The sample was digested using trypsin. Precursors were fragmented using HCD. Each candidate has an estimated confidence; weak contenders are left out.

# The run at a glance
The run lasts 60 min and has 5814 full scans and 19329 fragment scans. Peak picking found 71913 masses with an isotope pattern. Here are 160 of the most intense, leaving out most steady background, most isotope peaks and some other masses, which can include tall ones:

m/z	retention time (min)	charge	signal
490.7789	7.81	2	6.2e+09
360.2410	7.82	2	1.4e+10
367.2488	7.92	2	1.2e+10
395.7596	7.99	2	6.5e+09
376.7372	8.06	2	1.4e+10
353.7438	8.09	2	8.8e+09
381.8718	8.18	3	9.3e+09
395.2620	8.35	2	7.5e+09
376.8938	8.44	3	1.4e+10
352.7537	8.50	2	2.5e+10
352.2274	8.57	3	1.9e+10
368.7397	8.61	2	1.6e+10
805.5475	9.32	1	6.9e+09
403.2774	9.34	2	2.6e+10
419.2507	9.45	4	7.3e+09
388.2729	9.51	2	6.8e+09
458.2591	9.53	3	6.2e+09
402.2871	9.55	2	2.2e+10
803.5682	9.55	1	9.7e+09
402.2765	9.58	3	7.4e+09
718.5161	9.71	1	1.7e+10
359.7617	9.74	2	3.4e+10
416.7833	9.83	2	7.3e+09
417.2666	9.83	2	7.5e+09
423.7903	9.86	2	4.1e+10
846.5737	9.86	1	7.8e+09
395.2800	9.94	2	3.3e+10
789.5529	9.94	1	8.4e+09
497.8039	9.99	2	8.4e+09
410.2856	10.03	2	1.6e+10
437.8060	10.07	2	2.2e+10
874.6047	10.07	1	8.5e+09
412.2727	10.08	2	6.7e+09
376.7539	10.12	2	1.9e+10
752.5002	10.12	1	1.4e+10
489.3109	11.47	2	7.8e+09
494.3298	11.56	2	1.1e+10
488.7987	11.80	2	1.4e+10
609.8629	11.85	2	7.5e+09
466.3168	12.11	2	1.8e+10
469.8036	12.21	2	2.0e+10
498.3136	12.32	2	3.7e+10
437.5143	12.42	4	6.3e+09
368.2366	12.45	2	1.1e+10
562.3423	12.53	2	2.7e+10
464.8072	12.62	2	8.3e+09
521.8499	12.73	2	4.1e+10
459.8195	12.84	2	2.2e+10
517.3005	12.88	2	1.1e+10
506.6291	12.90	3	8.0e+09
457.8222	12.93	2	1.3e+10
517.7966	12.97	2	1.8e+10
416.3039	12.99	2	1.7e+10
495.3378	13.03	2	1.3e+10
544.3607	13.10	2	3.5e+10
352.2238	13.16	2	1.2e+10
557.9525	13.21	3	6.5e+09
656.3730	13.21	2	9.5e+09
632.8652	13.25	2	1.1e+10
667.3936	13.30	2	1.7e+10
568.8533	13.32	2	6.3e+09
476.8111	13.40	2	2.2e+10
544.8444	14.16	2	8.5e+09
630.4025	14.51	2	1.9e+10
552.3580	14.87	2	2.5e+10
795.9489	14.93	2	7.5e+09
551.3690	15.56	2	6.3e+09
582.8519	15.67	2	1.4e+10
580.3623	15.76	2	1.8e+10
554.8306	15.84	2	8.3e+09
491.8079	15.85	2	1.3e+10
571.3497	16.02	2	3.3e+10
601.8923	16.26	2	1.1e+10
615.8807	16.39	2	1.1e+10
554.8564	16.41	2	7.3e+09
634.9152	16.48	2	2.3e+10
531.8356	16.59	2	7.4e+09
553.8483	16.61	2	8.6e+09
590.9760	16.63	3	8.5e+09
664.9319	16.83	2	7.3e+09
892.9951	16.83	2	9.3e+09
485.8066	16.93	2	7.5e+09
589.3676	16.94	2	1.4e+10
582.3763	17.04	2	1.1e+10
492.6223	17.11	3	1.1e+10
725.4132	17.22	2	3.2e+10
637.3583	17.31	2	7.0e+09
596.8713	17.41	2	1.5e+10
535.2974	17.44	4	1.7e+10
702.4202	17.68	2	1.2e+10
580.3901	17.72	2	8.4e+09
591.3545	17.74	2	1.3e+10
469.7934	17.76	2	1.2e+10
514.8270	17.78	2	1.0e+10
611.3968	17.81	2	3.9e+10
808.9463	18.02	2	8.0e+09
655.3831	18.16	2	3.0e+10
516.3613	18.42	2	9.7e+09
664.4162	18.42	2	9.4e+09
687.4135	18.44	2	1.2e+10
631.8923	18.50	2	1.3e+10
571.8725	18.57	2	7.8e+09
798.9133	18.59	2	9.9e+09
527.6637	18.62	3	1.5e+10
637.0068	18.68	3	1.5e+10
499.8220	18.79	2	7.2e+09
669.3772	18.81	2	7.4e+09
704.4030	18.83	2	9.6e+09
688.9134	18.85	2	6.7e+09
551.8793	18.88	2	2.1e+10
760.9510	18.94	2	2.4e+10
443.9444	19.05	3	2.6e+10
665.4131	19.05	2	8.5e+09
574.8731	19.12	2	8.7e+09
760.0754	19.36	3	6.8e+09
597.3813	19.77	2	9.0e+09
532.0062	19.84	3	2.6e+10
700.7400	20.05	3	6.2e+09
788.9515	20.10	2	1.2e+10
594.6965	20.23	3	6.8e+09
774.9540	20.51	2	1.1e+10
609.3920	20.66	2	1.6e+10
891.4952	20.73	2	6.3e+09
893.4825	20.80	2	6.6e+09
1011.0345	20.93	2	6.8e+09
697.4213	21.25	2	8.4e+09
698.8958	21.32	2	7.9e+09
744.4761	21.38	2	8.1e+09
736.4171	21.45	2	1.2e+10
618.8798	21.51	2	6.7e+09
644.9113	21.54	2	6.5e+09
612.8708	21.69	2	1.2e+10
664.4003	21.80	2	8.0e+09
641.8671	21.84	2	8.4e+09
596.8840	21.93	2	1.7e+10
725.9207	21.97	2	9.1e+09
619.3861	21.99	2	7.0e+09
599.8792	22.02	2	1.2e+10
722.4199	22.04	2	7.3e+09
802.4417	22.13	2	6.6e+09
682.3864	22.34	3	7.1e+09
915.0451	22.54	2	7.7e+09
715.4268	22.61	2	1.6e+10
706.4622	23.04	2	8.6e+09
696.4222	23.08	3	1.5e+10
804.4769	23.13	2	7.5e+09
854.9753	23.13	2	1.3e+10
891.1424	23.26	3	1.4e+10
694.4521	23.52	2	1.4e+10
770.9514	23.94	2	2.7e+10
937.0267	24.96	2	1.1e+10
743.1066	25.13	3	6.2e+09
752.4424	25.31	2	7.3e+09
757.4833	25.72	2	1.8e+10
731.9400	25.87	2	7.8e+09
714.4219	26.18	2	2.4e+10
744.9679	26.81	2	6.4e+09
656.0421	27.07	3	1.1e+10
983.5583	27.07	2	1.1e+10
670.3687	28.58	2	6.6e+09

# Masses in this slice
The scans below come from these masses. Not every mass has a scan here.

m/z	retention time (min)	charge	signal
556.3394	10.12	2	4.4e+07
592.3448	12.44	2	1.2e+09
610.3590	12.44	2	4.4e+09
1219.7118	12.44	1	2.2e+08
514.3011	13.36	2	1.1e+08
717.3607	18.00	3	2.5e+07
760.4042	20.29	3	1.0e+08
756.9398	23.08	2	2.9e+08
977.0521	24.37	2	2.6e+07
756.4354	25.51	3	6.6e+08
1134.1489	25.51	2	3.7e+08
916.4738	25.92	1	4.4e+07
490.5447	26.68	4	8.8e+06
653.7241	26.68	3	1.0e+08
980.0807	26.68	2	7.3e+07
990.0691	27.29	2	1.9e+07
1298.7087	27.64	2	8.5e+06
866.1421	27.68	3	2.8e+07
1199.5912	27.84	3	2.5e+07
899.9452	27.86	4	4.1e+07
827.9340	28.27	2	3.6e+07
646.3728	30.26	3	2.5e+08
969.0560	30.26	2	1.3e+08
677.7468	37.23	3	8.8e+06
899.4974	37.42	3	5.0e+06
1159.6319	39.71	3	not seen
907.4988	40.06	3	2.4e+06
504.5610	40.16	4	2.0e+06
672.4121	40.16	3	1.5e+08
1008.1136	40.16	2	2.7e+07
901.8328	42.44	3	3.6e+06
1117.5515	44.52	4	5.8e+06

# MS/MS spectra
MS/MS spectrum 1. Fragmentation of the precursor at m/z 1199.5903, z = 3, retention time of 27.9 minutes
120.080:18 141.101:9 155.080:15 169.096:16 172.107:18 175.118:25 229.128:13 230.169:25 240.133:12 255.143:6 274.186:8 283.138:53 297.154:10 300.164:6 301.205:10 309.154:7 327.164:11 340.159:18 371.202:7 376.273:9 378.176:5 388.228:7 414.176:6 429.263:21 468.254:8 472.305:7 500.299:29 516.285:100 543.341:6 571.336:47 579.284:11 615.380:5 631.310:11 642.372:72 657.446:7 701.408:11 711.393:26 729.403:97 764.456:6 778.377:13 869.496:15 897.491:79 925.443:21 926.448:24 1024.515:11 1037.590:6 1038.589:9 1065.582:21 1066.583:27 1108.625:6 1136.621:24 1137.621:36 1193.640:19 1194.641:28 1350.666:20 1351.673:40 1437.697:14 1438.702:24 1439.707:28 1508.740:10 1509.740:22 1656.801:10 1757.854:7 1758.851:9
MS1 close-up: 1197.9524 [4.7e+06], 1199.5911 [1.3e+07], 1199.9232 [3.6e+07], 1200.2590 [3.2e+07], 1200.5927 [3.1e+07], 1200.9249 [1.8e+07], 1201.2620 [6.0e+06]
Matched peaks: 175.12 y1 +R, 274.19 y2 +V, 388.23 y3 +N, 516.29 y5 +GA, 631.31 y6 +D, 778.38 y7 +F, 925.44 y8 +F, 1024.52 y9 +V, 1350.67 y12 +PTQ, 1437.70 y13 +S, 1508.74 y14 +A, 301.21 b1 +[+229.1629]-A, 429.26 b2 +Q, 500.30 b3 +A, 571.34 b4 +A, 642.37 b5 +A, 729.40 b6 +S, 897.49 b8 +PA, 1065.58 b10 +PA, 1136.62 b11 +A, 1193.64 b12 +G, 371.20 y3-NH3, 711.39 b6-H2O, 472.31 a3, 543.34 a4, 701.41 a6, 869.50 a8, 1037.59 a10, 1108.63 a11, 141.10 internal PA-CO, 155.08 internal GP, 169.10 internal PA, 240.13 internal APA, 283.14 internal PGQ, 297.15 internal PAAG, 309.15 internal PTQ-H2O, 327.16 internal PTQ, 340.16 internal GPGQ, 414.18 internal PGQM, 120.08 imm. F, 230.17 whole tag, 926.45 y8 13C, 1066.58 b10 13C, 1438.70 y13 13C, 1439.71 y13 13C2
Match: [+229.1629]-AQAAASPAPAAGPGQMSFTFASPTQVFFDGANVR (confidence 0.99)

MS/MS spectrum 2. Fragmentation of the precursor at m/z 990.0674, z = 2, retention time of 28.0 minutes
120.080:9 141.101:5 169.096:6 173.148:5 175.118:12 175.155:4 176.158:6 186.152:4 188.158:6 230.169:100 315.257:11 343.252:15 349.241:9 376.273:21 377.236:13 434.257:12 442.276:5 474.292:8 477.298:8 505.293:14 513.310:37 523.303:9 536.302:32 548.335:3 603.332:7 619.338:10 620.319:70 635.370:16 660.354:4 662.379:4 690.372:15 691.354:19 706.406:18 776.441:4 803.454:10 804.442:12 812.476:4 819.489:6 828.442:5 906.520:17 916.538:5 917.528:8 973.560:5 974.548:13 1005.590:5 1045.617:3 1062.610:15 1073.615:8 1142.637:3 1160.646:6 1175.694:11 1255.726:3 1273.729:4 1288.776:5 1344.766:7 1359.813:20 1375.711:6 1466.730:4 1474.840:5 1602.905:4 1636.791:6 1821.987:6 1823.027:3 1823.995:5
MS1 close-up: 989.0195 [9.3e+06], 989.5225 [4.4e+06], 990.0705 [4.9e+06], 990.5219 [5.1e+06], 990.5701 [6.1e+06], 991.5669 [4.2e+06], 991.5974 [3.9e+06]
Matched peaks: 376.27 y1 +K[+229.1629], 536.30 y2 +C[+57.0215], 635.37 y3 +V, 706.41 y4 +A, 819.49 y5 +L, 906.52 y6 +S, 1005.59 y7 +V, 1062.61 y8 +G, 1175.69 y9 +L, 1288.78 y10 +I, 1359.81 y11 +A, 1474.84 y12 +N[+0.9840], 1602.91 y14 +GA, 377.24 b1 +[+229.1629]-F, 434.26 b2 +G, 505.29 b3 +A, 620.32 b4 +N[+0.9840], 691.35 b5 +A, 804.44 b6 +I, 917.53 b7 +L, 974.55 b8 +G, 1073.62 b9 +V, 1160.65 b10 +S, 1273.73 b11 +L, 1344.77 b12 +A, 1142.64 b10-H2O, 1255.73 b11-H2O, 349.24 a1, 477.30 a3, 776.44 a6, 1045.62 a9, 120.08 imm. F, 230.17 whole tag
Match: [+229.1629]-FGAN[+0.9840]AILGVSLAVC[+57.0215]K[+229.1629] (confidence 0.99)

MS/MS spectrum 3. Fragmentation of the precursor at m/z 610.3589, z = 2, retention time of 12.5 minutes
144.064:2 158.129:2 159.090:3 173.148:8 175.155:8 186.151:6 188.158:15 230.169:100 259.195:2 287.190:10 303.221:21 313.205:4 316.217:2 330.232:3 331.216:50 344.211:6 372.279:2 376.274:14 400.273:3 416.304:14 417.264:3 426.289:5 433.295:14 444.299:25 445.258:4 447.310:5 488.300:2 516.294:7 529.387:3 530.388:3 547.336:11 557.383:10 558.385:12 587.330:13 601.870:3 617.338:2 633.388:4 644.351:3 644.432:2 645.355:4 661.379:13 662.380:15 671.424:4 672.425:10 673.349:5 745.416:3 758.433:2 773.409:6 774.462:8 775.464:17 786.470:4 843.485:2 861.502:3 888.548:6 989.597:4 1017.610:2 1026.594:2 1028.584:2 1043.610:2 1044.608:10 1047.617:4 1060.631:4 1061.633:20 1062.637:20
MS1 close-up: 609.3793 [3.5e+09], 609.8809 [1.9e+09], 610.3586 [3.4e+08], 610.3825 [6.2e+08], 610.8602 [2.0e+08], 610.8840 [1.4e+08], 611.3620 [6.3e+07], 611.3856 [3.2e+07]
Matched peaks: 376.27 y1 +K[+229.1629], 447.31 y2 +A, 633.39 y3 +W, 775.46 y5 +AA, 344.21 b1 +[+229.1629]-N, 445.26 b2 +T, 516.29 b3 +A, 587.33 b4 +A, 773.41 b5 +W, 758.43 y5-NH3, 316.22 a1, 417.26 a2, 488.30 a3, 745.42 a5, 159.09 imm. W, 230.17 whole tag
Match: [+229.1629]-NTAAWAK[+229.1629] (confidence 0.99)

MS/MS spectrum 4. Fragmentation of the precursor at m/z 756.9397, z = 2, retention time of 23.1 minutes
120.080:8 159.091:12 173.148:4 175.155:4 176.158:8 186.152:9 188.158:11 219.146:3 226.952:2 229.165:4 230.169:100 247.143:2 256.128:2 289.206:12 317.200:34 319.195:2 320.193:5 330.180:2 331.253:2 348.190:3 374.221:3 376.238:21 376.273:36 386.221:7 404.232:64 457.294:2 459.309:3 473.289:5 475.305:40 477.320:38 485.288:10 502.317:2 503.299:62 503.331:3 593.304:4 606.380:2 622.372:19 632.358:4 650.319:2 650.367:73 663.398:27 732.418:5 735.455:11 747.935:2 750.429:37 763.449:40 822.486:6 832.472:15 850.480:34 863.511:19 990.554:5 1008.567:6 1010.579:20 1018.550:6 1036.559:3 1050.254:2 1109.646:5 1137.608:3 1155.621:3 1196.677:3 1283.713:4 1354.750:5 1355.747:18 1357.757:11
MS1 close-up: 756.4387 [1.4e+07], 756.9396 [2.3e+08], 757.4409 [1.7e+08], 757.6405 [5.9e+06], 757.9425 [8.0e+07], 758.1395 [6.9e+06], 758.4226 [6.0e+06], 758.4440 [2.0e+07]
Matched peaks: 376.27 y1 +K[+229.1629], 477.32 y2 +T, 663.40 y3 +W, 750.43 y4 +S, 863.51 y5 +L, 1010.58 y6 +F, 1109.65 y7 +V, 1196.68 y8 +S, 317.20 b1 +[+229.1629]-S, 404.23 b2 +S, 503.30 b3 +V, 650.37 b4 +F, 763.45 b5 +L, 850.48 b6 +S, 1036.56 b7 +W, 1137.61 b8 +T, 459.31 y2-H2O, 732.42 y4-H2O, 386.22 b2-H2O, 485.29 b3-H2O, 632.36 b4-H2O, 832.47 b6-H2O, 1018.55 b7-H2O, 289.21 a1, 376.24 a2, 475.31 a3, 622.37 a4, 735.46 a5, 822.49 a6, 1008.57 a7, 747.94 precursor-H2O^2+, 219.15 internal VF-CO, 247.14 internal VF, 330.18 internal FLS-H2O, 348.19 internal FLS, 120.08 imm. F, 159.09 imm. W, 230.17 whole tag
Match: [+229.1629]-SSVFLSWTK[+229.1629] (confidence 0.99)

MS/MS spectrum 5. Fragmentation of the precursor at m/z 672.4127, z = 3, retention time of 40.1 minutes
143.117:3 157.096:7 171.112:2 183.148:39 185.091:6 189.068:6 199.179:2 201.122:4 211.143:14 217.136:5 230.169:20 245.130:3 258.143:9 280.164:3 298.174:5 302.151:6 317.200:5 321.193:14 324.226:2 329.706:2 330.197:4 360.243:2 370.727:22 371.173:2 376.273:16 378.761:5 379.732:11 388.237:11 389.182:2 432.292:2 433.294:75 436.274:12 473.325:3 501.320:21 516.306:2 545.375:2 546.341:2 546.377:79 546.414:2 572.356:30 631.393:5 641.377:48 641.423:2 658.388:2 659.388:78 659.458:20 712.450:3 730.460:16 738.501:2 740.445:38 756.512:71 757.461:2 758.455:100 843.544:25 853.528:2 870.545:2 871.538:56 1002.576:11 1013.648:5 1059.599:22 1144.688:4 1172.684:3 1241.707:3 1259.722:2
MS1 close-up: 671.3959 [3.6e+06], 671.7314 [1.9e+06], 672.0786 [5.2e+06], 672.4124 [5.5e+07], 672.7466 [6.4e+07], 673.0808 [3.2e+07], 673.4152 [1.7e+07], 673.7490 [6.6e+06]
Matched peaks: 376.27 y1 +K[+229.1629], 433.29 y2 +G, 546.38 y3 +L, 659.46 y4 +I, 756.51 y5 +P, 378.76 y5^2+, 843.54 y6 +S, 1013.65 y8 +GL, 1144.69 y9 +M, 317.20 b1 +[+229.1629]-S, 388.24 b2 +A, 501.32 b3 +L, 572.36 b4 +A, 659.39 b5 +S, 758.46 b6 +V, 871.54 b7 +I, 1002.58 b8 +M, 1059.60 b9 +G, 1172.68 b10 +L, 1259.72 b11 +S, 641.38 b5-H2O, 740.45 b6-H2O, 853.53 b7-H2O, 1241.71 b11-H2O, 360.24 a2, 473.33 a3, 631.39 a5, 730.46 a6, 143.12 internal GL-CO, 157.10 internal SP-CO, 171.11 internal GL, 183.15 internal PI-CO, 185.09 internal SP, 189.07 internal MG, 201.12 internal LS, 211.14 internal PI, 217.14 internal IM-CO, 245.13 internal IM, 258.14 internal ASV, 280.16 internal LSP-H2O, 298.17 internal LSP, 302.15 internal IMG, 324.23 internal PIL, 389.18 internal MGLS, 230.17 whole tag
Match: [+229.1629]-SALASVIMGLSPILGK[+229.1629] (confidence 0.99)

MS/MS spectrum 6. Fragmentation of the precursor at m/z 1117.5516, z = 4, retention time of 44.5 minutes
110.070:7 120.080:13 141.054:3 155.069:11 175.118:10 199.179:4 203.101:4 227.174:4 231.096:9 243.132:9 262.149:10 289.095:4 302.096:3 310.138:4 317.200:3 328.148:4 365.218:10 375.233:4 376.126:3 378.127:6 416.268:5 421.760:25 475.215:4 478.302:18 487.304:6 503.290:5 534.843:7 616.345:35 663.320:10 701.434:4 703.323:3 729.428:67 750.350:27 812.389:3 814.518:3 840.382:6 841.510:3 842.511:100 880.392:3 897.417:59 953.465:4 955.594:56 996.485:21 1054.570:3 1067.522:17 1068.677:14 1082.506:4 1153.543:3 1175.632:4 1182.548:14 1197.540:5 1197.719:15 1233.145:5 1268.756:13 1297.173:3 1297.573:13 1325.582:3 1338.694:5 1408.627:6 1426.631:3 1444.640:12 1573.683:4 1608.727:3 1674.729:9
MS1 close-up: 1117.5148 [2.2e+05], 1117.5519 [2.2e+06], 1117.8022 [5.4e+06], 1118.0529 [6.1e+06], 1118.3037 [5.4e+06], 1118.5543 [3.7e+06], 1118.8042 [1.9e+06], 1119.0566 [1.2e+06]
Matched peaks: 175.12 y1 +R, 262.15 y2 +S, 375.23 y3 +L, 503.29 y4 +Q, 663.32 y5 +C[+57.0215], 750.35 y6 +S, 897.42 y7 +F, 996.49 y8 +V, 1067.52 y9 +A, 1182.55 y10 +D, 1297.57 y11 +D, 1444.64 y12 +F, 1573.68 y13 +E, 1674.73 y14 +T, 317.20 b1 +[+229.1629]-S, 416.27 b2 +V, 487.30 b3 +A, 616.35 b4 +E, 729.43 b5 +L, 842.51 b6 +L, 955.59 b7 +I, 1068.68 b8 +I, 1197.72 b9 +E, 1268.76 b10 +A, 1054.57 b17^2+, 1175.63 b19^2+ +LE, 1233.15 b20^2+ +D, 1297.17 b21^2+ +Q, 880.39 y7-NH3, 1426.63 y12-H2O, 1338.69 b22-H2O^2+, 701.43 a5, 814.52 a6, 199.18 internal LL-CO, 203.10 internal TE-CO, 227.17 internal LL, 231.10 internal TE, 243.13 internal EL, 289.10 internal C[+57.0215]Q, 302.10 internal DDA, 310.14 internal PTE-H2O, 328.15 internal PTE, 376.13 internal SC[+57.0215]Q, 378.13 internal FDD, 475.22 internal PTEF, 703.32 internal PTEFVE, 110.07 imm. H, 120.08 imm. F
Match: [+229.1629]-SVAELLIIEAPTEFVEHLEDQTVTEFDDAVFSC[+57.0215]QLSR (confidence 0.99)

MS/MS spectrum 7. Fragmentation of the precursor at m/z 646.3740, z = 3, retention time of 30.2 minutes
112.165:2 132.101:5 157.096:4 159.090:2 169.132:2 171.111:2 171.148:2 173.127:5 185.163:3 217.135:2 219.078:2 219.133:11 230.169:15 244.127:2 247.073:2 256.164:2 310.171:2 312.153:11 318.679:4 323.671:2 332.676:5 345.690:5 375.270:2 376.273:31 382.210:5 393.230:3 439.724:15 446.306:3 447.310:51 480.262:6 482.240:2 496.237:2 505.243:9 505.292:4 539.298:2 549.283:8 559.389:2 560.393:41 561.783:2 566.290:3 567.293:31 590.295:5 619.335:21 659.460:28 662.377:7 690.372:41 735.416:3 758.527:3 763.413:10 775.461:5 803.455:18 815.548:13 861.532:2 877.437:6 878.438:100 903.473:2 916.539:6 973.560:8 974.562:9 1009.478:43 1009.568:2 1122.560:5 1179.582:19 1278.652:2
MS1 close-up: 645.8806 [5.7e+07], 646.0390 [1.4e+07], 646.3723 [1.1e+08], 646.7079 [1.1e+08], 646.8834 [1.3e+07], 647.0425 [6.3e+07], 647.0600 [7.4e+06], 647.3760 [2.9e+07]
Matched peaks: 376.27 y1 +K[+229.1629], 447.31 y2 +A, 560.39 y3 +L, 659.46 y4 +V, 758.53 y5 +V, 815.55 y6 +G, 393.23 b1 +[+229.1629]-Y, 480.26 b2 +S, 567.29 b3 +S, 763.41 b5 +PV, 878.44 b6 +D, 1009.48 b7 +M, 1122.56 b8 +L, 1179.58 b9 +G, 1278.65 b10 +V, 549.28 b3-H2O, 539.30 a3, 735.42 a5, 157.10 internal GV, 171.11 internal LG, 219.08 internal DM-CO, 247.07 internal DM, 256.16 internal GVV, 312.15 internal PVD, 230.17 whole tag
Match: [+229.1629]-YSSPVDMLGVVLAK[+229.1629] (confidence 0.99)

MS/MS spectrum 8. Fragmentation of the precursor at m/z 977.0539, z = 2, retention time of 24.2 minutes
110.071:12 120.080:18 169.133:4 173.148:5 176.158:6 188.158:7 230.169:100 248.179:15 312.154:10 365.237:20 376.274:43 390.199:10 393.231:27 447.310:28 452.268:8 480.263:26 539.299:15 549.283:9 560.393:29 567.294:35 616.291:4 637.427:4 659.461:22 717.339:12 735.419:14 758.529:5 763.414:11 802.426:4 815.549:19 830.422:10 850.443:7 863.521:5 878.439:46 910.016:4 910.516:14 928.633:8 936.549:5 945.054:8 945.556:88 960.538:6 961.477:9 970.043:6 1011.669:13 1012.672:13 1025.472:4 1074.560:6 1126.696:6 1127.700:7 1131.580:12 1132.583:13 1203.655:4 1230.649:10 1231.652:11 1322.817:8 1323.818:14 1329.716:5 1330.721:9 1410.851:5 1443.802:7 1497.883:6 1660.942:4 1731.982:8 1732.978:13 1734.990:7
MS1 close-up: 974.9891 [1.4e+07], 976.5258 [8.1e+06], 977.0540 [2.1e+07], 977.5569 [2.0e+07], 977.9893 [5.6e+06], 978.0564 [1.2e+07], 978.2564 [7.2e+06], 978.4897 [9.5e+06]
Compared with scan 7, the neutral mass is about 15.99 Da heavier. Shared peaks include scan 7's b5, b6, y1, y2, y3, y4, y5 and y6. Shifted by that mass: scan 7's b7 to 1025.47.
Matched peaks: 376.27 y1 +K[+229.1629], 447.31 y2 +A, 560.39 y3 +L, 659.46 y4 +V, 758.53 y5 +V, 815.55 y6 +G, 928.63 y7 +L, 393.23 b1 +[+229.1629]-Y, 480.26 b2 +S, 567.29 b3 +S, 763.41 b5 +PV, 878.44 b6 +D, 1025.47 b7 +M[+15.9949], 1011.67 y8-CH4SO, 1126.70 y9-CH4SO, 1322.82 y11-CH4SO, 549.28 b3-H2O, 961.48 b7-CH4SO, 1074.56 b8-CH4SO, 1131.58 b9-CH4SO, 1230.65 b10-CH4SO, 1329.72 b11-CH4SO, 365.24 a1, 452.27 a2, 539.30 a3, 735.42 a5, 850.44 a6, 945.05 precursor-CH4SO^2+, 312.15 internal PVD, 230.17 whole tag, 1012.67 y8-CH4SO 13C, 1127.70 y9-CH4SO 13C, 1132.58 b9-CH4SO 13C, 1231.65 b10-CH4SO 13C
Match: [+229.1629]-YSSPVDM[+15.9949]LGVVLAK[+229.1629] (confidence 0.99)

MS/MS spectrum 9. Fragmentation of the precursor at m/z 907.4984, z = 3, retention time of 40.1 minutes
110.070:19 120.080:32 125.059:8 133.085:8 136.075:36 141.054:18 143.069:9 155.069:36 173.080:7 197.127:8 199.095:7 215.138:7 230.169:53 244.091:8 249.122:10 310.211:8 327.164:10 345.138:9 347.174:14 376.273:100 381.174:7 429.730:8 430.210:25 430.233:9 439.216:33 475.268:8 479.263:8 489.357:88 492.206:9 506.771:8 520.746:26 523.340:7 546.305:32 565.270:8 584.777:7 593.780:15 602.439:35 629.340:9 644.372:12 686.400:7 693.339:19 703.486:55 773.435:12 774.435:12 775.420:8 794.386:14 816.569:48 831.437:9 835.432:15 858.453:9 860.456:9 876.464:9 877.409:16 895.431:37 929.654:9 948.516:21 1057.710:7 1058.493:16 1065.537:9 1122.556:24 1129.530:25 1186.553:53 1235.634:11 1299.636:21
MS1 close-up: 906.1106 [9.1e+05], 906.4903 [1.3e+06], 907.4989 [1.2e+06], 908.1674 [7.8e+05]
Matched peaks: 376.27 y1 +K[+229.1629], 489.36 y2 +L, 602.44 y3 +L, 703.49 y4 +T, 816.57 y5 +L, 929.65 y6 +L, 1057.71 y7 +Q, 475.27 b3 +[+229.1629]-SSA, 546.31 b4 +A, 693.34 b5 +M[+15.9949], 794.39 b6 +T, 895.43 b7 +T, 1058.49 b8 +Y, 1129.53 b9 +A, 1186.55 b10 +G, 1299.64 b11 +I, 629.34 b5-CH4SO, 831.44 b7-CH4SO, 1065.54 b9-CH4SO, 1122.56 b10-CH4SO, 1235.63 b11-CH4SO, 197.13 internal LT-H2O, 215.14 internal LT, 244.09 internal DQ, 249.12 internal FT, 345.14 internal TDQ, 492.21 internal FTDQ, 120.08 imm. F, 136.08 imm. Y, 230.17 whole tag
Match: [+229.1629]-SSAAM[+15.9949]TTYAGIFTDQLLTLLK[+229.1629] via the M+1 peak (confidence 0.99)

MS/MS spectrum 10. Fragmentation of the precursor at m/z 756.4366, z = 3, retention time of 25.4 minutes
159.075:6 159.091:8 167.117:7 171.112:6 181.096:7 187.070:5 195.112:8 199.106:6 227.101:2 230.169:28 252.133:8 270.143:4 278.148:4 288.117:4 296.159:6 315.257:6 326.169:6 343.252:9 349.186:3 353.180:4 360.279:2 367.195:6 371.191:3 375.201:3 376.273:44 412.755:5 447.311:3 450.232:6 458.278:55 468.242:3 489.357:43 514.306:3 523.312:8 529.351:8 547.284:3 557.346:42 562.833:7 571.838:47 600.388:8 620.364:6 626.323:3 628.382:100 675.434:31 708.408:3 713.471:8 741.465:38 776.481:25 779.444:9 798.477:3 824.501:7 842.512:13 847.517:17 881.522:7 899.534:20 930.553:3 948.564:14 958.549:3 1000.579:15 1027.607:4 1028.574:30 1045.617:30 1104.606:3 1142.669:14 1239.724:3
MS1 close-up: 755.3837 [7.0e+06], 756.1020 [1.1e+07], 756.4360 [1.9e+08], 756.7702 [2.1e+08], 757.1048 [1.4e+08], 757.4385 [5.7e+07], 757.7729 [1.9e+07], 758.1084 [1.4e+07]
Matched peaks: 376.27 y1 +K[+229.1629], 489.36 y2 +L, 675.43 y3 +W, 776.48 y4 +T, 847.52 y5 +A, 948.56 y6 +T, 1045.62 y7 +P, 523.31 y7^2+, 1142.67 y8 +P, 571.84 y8^2+, 1239.72 y9 +P, 620.36 y9^2+, 343.25 b1 +[+229.1629]-L, 458.28 b2 +D, 557.35 b3 +V, 628.38 b4 +A, 741.47 b5 +I, 842.51 b6 +T, 899.53 b7 +G, 1028.57 b8 +E, 930.55 y6-H2O, 1027.61 y7-H2O, 514.31 y7-H2O^2+, 562.83 y8-H2O^2+, 824.50 b6-H2O, 881.52 b7-H2O, 315.26 a1, 529.35 a3, 600.39 a4, 713.47 a5, 1000.58 a8, 159.08 internal TG, 167.12 internal PP-CO, 171.11 internal VA, 181.10 internal PT-H2O, 187.07 internal GE, 195.11 internal PP, 199.11 internal PT, 227.10 internal EP, 252.13 internal PTA-H2O, 270.14 internal PTA, 278.15 internal PPT-H2O, 288.12 internal TGE, 296.16 internal PPT, 367.20 internal PPTA, 371.19 internal PTAT, 468.24 internal PPTAT, 159.09 imm. W, 230.17 whole tag
Match: [+229.1629]-LDVAITGEPPPTATWLK[+229.1629] (confidence 0.99)

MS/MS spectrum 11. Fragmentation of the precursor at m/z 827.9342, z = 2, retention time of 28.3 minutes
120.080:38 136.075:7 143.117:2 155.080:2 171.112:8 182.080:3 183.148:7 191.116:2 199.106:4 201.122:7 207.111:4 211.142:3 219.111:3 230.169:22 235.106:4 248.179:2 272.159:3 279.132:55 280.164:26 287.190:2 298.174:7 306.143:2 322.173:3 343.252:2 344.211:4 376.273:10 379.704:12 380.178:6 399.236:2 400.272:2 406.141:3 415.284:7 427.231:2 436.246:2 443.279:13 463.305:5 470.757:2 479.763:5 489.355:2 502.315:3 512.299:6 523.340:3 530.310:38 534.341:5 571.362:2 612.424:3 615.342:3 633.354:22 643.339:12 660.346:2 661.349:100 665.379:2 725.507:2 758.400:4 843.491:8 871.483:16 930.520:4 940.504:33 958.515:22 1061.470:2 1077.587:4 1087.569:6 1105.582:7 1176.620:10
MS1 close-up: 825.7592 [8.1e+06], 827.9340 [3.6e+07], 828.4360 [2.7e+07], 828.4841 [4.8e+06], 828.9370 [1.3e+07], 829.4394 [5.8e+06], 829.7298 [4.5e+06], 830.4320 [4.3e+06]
Matched peaks: 182.08 y1 +Y, 279.13 y2 +P, 380.18 y3 +T, 287.19 b1 +[+229.1629]-G, 344.21 b2 +G, 443.28 b3 +V, 530.31 b4 +S, 661.35 b5 +M, 758.40 b6 +P, 871.48 b7 +L, 958.52 b8 +S, 1105.58 b9 +F, 1176.62 b10 +A, 512.30 b4-H2O, 643.34 b5-H2O, 940.50 b8-H2O, 1087.57 b9-H2O, 415.28 a3, 502.32 a4, 633.35 a5, 843.49 a7, 930.52 a8, 1077.59 a9, 143.12 internal AV-CO, 171.11 internal AV, 183.15 internal PL-CO, 191.12 internal FA-CO, 199.11 internal TP, 201.12 internal LS, 207.11 internal SF-CO, 211.14 internal PL, 219.11 internal FA, 235.11 internal SF, 272.16 internal AVT, 280.16 internal PLS-H2O, 298.17 internal PLS, 306.14 internal SFA, 615.34 internal PLSFAV, 120.08 imm. F, 136.08 imm. Y, 230.17 whole tag
Match: [+229.1629]-GGVSMPLSFAVTPY (confidence 0.99)

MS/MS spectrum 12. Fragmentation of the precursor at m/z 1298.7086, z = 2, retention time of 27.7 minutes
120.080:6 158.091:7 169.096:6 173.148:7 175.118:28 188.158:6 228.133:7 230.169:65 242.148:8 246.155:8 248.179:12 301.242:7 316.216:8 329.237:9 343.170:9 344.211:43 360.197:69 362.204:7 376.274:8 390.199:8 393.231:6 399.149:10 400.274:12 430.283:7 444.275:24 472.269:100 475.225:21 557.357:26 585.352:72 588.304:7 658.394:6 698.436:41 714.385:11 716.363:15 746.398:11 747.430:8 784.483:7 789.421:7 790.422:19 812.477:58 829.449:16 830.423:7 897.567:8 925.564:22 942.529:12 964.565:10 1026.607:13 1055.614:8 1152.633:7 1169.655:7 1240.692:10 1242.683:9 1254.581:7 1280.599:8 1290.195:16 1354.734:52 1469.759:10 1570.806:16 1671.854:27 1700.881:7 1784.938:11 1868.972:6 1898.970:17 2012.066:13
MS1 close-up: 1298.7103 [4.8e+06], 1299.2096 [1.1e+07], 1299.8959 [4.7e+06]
Matched peaks: 175.12 y1 +R, 246.16 y2 +A, 360.20 y3 +N, 475.23 y4 +D, 588.30 y5 +I, 716.36 y6 +Q, 829.45 y7 +L, 942.53 y8 +L, 1055.61 y9 +I, 1169.66 y10 +N, 1240.69 y11 +A, 1354.73 y12 +N, 1469.76 y13 +D, 1570.81 y14 +T, 1671.85 y15 +T, 1784.94 y16 +L, 1898.97 y17 +N, 2012.07 y18 +L, 344.21 b1 +[+229.1629]-N, 472.27 b2 +Q, 585.35 b3 +I, 698.44 b4 +L, 812.48 b5 +N, 925.56 b6 +L, 1026.61 b7 +T, 1242.68 b9 +TD, 158.09 y1-NH3, 343.17 y3-NH3, 1152.63 y10-NH3, 316.22 a1, 444.28 a2, 557.36 a3, 784.48 a5, 897.57 a6, 1290.20 precursor-NH3^2+, 228.13 internal LN, 242.15 internal QI, 230.17 whole tag
Match: [+229.1629]-NQILNLTTDNANILLQIDNAR (confidence 0.99)

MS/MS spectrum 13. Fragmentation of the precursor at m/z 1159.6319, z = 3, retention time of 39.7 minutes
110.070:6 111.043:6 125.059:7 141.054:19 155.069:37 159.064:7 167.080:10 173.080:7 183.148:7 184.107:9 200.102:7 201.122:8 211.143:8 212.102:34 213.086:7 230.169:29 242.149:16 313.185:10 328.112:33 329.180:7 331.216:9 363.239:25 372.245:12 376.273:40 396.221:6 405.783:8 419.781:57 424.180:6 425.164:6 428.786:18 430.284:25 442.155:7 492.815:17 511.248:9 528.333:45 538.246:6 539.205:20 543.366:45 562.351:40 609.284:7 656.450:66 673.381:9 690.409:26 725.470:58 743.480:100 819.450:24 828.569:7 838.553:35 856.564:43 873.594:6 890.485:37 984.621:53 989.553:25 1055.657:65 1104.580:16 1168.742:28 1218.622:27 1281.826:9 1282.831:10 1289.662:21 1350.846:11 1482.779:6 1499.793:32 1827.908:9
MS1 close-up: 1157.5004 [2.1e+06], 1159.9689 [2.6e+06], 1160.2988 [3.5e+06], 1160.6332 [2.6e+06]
Matched peaks: 376.27 y1 +K[+229.1629], 562.35 y2 +W, 690.41 y3 +Q, 819.45 y4 +E, 890.49 y5 +A, 989.55 y6 +V, 1104.58 y7 +D, 1218.62 y8 +N, 1289.66 y9 +A, 1499.79 y11 +PL, 331.22 b1 +[+229.1629]-T, 430.28 b2 +V, 543.37 b3 +L, 656.45 b4 +L, 743.48 b5 +S, 856.56 b6 +I, 984.62 b7 +Q, 1055.66 b8 +A, 1168.74 b9 +L, 1281.83 b10 +L, 673.38 y3-NH3, 1482.78 y11-NH3, 725.47 b5-H2O, 838.55 b6-H2O, 1350.85 b11-H2O, 828.57 a6, 183.15 internal PL-CO, 184.11 internal PN-CO, 200.10 internal QA, 201.12 internal LS, 211.14 internal PL, 212.10 internal PN, 213.09 internal PD, 242.15 internal IQ, 313.19 internal IQA, 328.11 internal PDD, 329.18 internal SIQ, 396.22 internal PLAN, 424.18 internal PNPD, 425.16 internal PDDP, 442.16 internal NPDD, 511.25 internal PLAND, 538.25 internal PDDPL, 539.21 internal PNPDD, 609.28 internal PDDPLA, 230.17 whole tag, 1282.83 b10 13C
Match: [+229.1629]-TVLLSIQALLSAPNPDDPLANDVAEQWK[+229.1629] (confidence 0.99)

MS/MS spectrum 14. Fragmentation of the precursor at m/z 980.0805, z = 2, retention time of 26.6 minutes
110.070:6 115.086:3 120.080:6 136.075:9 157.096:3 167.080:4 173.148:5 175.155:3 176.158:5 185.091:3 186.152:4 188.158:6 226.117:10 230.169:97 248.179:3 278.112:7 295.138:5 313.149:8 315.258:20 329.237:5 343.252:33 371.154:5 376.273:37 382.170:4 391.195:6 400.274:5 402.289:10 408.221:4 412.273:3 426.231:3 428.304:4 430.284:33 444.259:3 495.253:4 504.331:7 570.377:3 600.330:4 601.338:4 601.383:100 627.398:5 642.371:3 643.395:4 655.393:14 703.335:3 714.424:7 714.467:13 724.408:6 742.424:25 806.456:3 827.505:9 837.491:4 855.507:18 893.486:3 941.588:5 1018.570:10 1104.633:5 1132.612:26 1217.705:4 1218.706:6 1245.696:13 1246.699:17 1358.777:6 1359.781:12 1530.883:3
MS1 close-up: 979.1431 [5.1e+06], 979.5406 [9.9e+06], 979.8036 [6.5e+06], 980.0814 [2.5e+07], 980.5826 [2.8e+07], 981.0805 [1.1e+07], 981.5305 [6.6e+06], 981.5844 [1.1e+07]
Matched peaks: 376.27 y1 +K[+229.1629], 504.33 y2 +Q, 601.38 y3 +P, 714.47 y4 +L, 941.59 y6 +NL, 343.25 b1 +[+229.1629]-L, 430.28 b2 +S, 655.39 b4 +PQ, 742.42 b5 +S, 855.51 b6 +I, 1018.57 b7 +Y, 1132.61 b8 +N, 1245.70 b9 +L, 1358.78 b10 +L, 412.27 b2-H2O, 724.41 b5-H2O, 837.49 b6-H2O, 315.26 a1, 402.29 a2, 627.40 a4, 1217.71 a9, 157.10 internal SP-CO, 167.08 internal SP-H2O, 185.09 internal SP, 226.12 internal PQ, 278.11 internal YN, 295.14 internal SPQ-H2O, 313.15 internal SPQ, 391.20 internal IYN, 426.23 internal PQSI, 703.34 internal PQSIYN, 136.08 imm. Y, 230.17 whole tag, 1218.71 a9 13C, 1246.70 b9 13C
Match: [+229.1629]-LSPQSIYNLLPQK[+229.1629] (confidence 0.99)

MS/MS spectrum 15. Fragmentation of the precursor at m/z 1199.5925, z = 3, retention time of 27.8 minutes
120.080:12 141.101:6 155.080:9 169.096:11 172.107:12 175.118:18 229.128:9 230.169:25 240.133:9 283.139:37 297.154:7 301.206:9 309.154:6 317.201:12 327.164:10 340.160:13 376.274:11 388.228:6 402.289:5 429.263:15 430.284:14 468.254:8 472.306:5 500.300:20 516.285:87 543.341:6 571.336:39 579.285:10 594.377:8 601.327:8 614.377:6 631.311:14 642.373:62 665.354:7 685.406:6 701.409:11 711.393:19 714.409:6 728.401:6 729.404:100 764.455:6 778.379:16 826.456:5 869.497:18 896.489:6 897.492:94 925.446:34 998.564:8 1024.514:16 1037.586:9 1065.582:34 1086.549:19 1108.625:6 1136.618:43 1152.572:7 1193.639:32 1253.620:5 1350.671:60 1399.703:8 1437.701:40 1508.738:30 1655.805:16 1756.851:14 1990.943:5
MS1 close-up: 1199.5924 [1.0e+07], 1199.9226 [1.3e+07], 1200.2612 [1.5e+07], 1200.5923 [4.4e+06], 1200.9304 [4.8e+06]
Same precursor as scan 1 and at about the same time. Shared peaks include scan 1's y5, y6, y7, y8, y9, y12, y13 and y14.
Matched peaks: 175.12 y1 +R, 388.23 y3 +NV, 516.29 y5 +GA, 631.31 y6 +D, 778.38 y7 +F, 925.45 y8 +F, 1024.51 y9 +V, 1152.57 y10 +Q, 1253.62 y11 +T, 1350.67 y12 +P, 1437.70 y13 +S, 1508.74 y14 +A, 1655.81 y15 +F, 1756.85 y16 +T, 1990.94 y18 +SF, 301.21 b1 +[+229.1629]-A, 429.26 b2 +Q, 500.30 b3 +A, 571.34 b4 +A, 642.37 b5 +A, 729.40 b6 +S, 826.46 b7 +P, 897.49 b8 +A, 1065.58 b10 +PA, 1136.62 b11 +A, 1193.64 b12 +G, 711.39 b6-H2O, 472.31 a3, 543.34 a4, 614.38 a5, 701.41 a6, 869.50 a8, 1037.59 a10, 1108.63 a11, 141.10 internal PA-CO, 155.08 internal GP, 169.10 internal PA, 240.13 internal APA, 283.14 internal PGQ, 297.15 internal PAAG, 309.15 internal PTQ-H2O, 327.16 internal PTQ, 340.16 internal GPGQ, 120.08 imm. F, 230.17 whole tag
Match: [+229.1629]-AQAAASPAPAAGPGQMSFTFASPTQVFFDGANVR (confidence 0.99)

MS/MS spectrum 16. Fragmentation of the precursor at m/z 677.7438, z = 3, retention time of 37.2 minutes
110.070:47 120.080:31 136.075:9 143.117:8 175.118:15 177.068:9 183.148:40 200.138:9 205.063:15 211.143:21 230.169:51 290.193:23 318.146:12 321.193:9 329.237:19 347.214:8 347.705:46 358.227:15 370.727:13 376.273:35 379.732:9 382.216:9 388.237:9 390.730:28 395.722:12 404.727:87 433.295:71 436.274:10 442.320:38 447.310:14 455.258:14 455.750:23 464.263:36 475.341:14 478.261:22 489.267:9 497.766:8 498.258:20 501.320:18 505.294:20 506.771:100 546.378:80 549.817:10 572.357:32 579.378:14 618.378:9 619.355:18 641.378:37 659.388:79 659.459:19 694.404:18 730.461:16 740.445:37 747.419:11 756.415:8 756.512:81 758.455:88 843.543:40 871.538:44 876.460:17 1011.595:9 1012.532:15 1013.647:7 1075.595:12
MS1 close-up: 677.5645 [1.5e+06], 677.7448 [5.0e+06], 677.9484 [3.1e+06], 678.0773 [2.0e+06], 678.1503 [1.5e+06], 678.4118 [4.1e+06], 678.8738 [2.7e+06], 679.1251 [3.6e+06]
Compared with scan 5, this peptide measures about 15.99 Da heavier. Recurring here: scan 5's b7, y1, y2, y3, y4, y5, y6 and y8. Shifted by that mass: scan 5's b9 to 1075.60.
Matched peaks: 376.27 y1 +K[+229.1629], 433.30 y2 +G, 546.38 y3 +L, 659.46 y4 +I, 756.51 y5 +P, 843.54 y6 +S, 1013.65 y8 +GL, 388.24 b2 +[+229.1629]-SA, 501.32 b3 +L, 572.36 b4 +A, 659.39 b5 +S, 758.46 b6 +V, 871.54 b7 +I, 1075.60 b9 +M[+15.9949]G, 641.38 b5-H2O, 740.45 b6-H2O, 1011.60 b9-CH4SO, 730.46 a6, 177.07 internal M[+15.9949]G-CO, 183.15 internal PI-CO, 205.06 internal M[+15.9949]G, 211.14 internal PI, 318.15 internal IM[+15.9949]G, 230.17 whole tag
Match: [+229.1629]-SALASVIM[+15.9949]GLSPILGK[+229.1629] (confidence 0.99)

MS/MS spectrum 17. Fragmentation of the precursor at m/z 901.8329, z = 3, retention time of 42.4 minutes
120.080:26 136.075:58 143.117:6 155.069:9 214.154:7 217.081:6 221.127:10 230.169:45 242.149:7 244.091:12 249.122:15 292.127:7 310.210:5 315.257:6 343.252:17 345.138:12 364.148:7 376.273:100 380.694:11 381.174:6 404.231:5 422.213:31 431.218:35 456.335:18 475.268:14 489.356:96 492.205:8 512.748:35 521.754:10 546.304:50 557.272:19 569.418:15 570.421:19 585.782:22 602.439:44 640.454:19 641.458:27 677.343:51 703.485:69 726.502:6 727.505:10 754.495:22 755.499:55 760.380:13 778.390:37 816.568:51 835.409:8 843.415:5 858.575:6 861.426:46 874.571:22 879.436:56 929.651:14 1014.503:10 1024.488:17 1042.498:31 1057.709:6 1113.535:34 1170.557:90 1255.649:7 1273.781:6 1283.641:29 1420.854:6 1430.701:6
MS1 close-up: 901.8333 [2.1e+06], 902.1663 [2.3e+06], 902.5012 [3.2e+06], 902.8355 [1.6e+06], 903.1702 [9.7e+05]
Matched peaks: 376.27 y1 +K[+229.1629], 489.36 y2 +L, 602.44 y3 +L, 703.49 y4 +T, 816.57 y5 +L, 929.65 y6 +L, 1057.71 y7 +Q, 1273.78 y9 +TD, 1420.85 y10 +F, 404.23 b2 +[+229.1629]-SS, 475.27 b3 +A, 546.30 b4 +A, 677.34 b5 +M, 778.39 b6 +T, 879.44 b7 +T, 1042.50 b8 +Y, 1113.54 b9 +A, 1170.56 b10 +G, 1283.64 b11 +I, 1430.70 b12 +F, 760.38 b6-H2O, 861.43 b7-H2O, 1024.49 b8-H2O, 1014.50 a8, 1255.65 a11, 214.15 internal QL-CO, 217.08 internal TD, 221.13 internal FT-CO, 242.15 internal QL, 244.09 internal DQ, 249.12 internal FT, 292.13 internal YAG, 345.14 internal TDQ, 364.15 internal FTD, 492.21 internal FTDQ, 120.08 imm. F, 136.08 imm. Y, 230.17 whole tag
Match: [+229.1629]-SSAAMTTYAGIFTDQLLTLLK[+229.1629] (confidence 0.99)

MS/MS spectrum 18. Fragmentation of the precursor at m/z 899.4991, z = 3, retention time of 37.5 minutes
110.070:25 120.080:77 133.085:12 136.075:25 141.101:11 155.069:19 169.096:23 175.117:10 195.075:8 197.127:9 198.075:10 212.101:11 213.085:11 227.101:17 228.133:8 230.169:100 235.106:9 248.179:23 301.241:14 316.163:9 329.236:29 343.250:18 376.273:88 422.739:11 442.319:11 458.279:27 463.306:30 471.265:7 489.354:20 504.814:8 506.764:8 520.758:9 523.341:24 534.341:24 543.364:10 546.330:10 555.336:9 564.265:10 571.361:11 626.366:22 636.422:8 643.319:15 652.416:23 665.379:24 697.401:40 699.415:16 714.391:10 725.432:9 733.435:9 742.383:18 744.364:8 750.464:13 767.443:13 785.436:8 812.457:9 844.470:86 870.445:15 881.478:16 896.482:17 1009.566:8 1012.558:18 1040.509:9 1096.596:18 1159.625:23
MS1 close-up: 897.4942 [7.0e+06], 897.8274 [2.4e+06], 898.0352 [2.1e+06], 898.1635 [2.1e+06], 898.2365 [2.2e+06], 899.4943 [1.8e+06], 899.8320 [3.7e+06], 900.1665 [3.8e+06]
Matched peaks: 376.27 y1 +K[+229.1629], 489.35 y2 +L, 652.42 y3 +Y, 767.44 y4 +D, 896.48 y5 +E, 1009.57 y6 +L, 1096.60 y7 +S, 329.24 b1 +[+229.1629]-V, 626.37 b4 +PAE, 697.40 b5 +A, 844.47 b6 +F, 1012.56 b8 +PA, 1159.63 b9 +F, 301.24 a1, 141.10 internal PA-CO, 169.10 internal PA, 316.16 internal AFP, 120.08 imm. F, 136.08 imm. Y, 230.17 whole tag
Match: [+229.1629]-VPAEAFPAFLQTVSLEDYLK[+229.1629] (confidence 0.99)

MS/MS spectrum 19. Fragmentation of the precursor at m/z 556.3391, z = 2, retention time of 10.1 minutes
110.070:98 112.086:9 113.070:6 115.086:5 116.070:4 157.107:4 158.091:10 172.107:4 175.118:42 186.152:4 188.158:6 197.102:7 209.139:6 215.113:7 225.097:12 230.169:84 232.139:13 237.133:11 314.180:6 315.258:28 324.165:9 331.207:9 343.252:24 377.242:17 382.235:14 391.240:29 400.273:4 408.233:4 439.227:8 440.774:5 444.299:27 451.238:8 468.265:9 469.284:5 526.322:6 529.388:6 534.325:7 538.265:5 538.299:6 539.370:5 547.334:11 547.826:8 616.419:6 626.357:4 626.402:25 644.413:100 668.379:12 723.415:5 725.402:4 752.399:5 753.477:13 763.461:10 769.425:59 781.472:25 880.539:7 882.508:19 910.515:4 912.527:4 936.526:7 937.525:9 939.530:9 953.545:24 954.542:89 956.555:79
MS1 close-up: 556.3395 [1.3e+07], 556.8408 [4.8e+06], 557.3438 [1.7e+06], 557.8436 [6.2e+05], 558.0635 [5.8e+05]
Matched peaks: 175.12 y1 +R, 232.14 y2 +G, 331.21 y3 +V, 468.27 y4 +H, 668.38 y6 +IS, 769.43 y7 +T, 343.25 b1 +[+229.1629]-I, 444.30 b2 +T, 644.41 b4 +IS, 781.47 b5 +H, 391.24 b5^2+, 880.54 b6 +V, 440.77 b6^2+, 469.28 b7^2+ +G, 157.11 y1-H2O, 158.09 y1-NH3, 215.11 y2-NH3, 314.18 y3-NH3, 451.24 y4-NH3, 538.27 y5-NH3, 752.40 y7-NH3, 539.37 b3-H2O, 626.40 b4-H2O, 763.46 b5-H2O, 382.24 b5-H2O^2+, 315.26 a1, 529.39 a3, 616.42 a4, 753.48 a5, 547.33 precursor-H2O^2+, 547.83 precursor-NH3^2+, 197.10 internal SH-CO, 209.14 internal HV-CO, 225.10 internal SH, 237.13 internal HV, 324.17 internal SHV, 439.23 internal TISH, 110.07 imm. H, 112.09 imm. R-NH3, 230.17 whole tag
Match: [+229.1629]-ITISHVGR (confidence 0.99)

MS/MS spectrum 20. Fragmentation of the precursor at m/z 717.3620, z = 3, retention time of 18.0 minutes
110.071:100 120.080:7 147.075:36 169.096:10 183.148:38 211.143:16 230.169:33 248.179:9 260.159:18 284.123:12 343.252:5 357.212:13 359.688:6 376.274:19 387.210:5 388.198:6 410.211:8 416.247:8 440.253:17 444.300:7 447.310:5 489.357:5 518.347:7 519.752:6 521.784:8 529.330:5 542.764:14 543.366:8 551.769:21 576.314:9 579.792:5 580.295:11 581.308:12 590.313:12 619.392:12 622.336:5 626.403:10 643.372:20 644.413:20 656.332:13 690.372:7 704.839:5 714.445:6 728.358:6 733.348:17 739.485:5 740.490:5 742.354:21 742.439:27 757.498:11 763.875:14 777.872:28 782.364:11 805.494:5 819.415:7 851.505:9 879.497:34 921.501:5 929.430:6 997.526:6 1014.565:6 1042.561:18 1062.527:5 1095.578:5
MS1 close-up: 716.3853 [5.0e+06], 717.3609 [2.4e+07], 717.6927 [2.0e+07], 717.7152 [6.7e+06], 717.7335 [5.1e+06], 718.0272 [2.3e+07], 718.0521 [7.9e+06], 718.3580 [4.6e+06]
Matched peaks: 147.08 y1 +Q, 260.16 y2 +L, 357.21 y3 +P, 416.25 b1 +[+229.1629]-W, 529.33 b2 +L, 643.37 b3 +N, 742.44 b4 +V, 879.50 b5 +H, 440.25 b5^2+, 1042.56 b6 +Y, 521.78 b6^2+, 590.31 b7^2+ +H, 742.35 b10^2+ +C[+57.0215]SG, 777.87 b11^2+ +A, 581.31 b7-H2O^2+, 704.84 b9-H2O^2+, 733.35 b10-H2O^2+, 714.45 a4, 851.51 a5, 1014.57 a6, 169.10 internal AP, 183.15 internal PL-CO, 211.14 internal PL, 110.07 imm. H, 230.17 whole tag
Match: [+229.1629]-WLNVHYHC[+57.0215]SGAPAAPLQ (confidence 0.99)

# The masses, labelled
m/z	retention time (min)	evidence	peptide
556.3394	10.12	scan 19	[+229.1629]-ITISHVGR
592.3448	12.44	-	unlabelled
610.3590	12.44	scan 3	[+229.1629]-NTAAWAK[+229.1629]
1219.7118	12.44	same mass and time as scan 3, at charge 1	[+229.1629]-NTAAWAK[+229.1629]
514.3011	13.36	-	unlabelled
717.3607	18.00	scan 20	[+229.1629]-WLNVHYHC[+57.0215]SGAPAAPLQ
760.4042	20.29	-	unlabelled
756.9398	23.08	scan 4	[+229.1629]-SSVFLSWTK[+229.1629]
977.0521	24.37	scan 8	[+229.1629]-YSSPVDM[+15.9949]LGVVLAK[+229.1629]
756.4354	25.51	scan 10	[+229.1629]-LDVAITGEPPPTATWLK[+229.1629]
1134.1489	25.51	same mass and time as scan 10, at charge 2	[+229.1629]-LDVAITGEPPPTATWLK[+229.1629]
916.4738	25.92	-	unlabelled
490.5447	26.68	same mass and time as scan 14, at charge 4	[+229.1629]-LSPQSIYNLLPQK[+229.1629]
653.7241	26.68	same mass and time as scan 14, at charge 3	[+229.1629]-LSPQSIYNLLPQK[+229.1629]
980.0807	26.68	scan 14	[+229.1629]-LSPQSIYNLLPQK[+229.1629]
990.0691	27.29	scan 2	[+229.1629]-FGAN[+0.9840]AILGVSLAVC[+57.0215]K[+229.1629]
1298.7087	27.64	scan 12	[+229.1629]-NQILNLTTDNANILLQIDNAR
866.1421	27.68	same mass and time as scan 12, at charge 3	[+229.1629]-NQILNLTTDNANILLQIDNAR
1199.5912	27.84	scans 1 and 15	[+229.1629]-AQAAASPAPAAGPGQMSFTFASPTQVFFDGANVR
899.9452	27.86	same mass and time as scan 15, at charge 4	[+229.1629]-AQAAASPAPAAGPGQMSFTFASPTQVFFDGANVR
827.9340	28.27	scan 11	[+229.1629]-GGVSMPLSFAVTPY
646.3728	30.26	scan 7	[+229.1629]-YSSPVDMLGVVLAK[+229.1629]
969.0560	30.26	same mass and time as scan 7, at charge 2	[+229.1629]-YSSPVDMLGVVLAK[+229.1629]
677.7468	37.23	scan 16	[+229.1629]-SALASVIM[+15.9949]GLSPILGK[+229.1629]
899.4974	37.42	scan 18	[+229.1629]-VPAEAFPAFLQTVSLEDYLK[+229.1629]
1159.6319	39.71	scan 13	[+229.1629]-TVLLSIQALLSAPNPDDPLANDVAEQWK[+229.1629]
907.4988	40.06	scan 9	[+229.1629]-SSAAM[+15.9949]TTYAGIFTDQLLTLLK[+229.1629] via the M+1 peak
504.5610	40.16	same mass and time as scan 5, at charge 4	[+229.1629]-SALASVIMGLSPILGK[+229.1629]
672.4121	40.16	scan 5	[+229.1629]-SALASVIMGLSPILGK[+229.1629]
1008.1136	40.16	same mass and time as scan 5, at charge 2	[+229.1629]-SALASVIMGLSPILGK[+229.1629]
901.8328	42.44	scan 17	[+229.1629]-SSAAMTTYAGIFTDQLLTLLK[+229.1629]
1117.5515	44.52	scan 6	[+229.1629]-SVAELLIIEAPTEFVEHLEDQTVTEFDDAVFSC[+57.0215]QLSR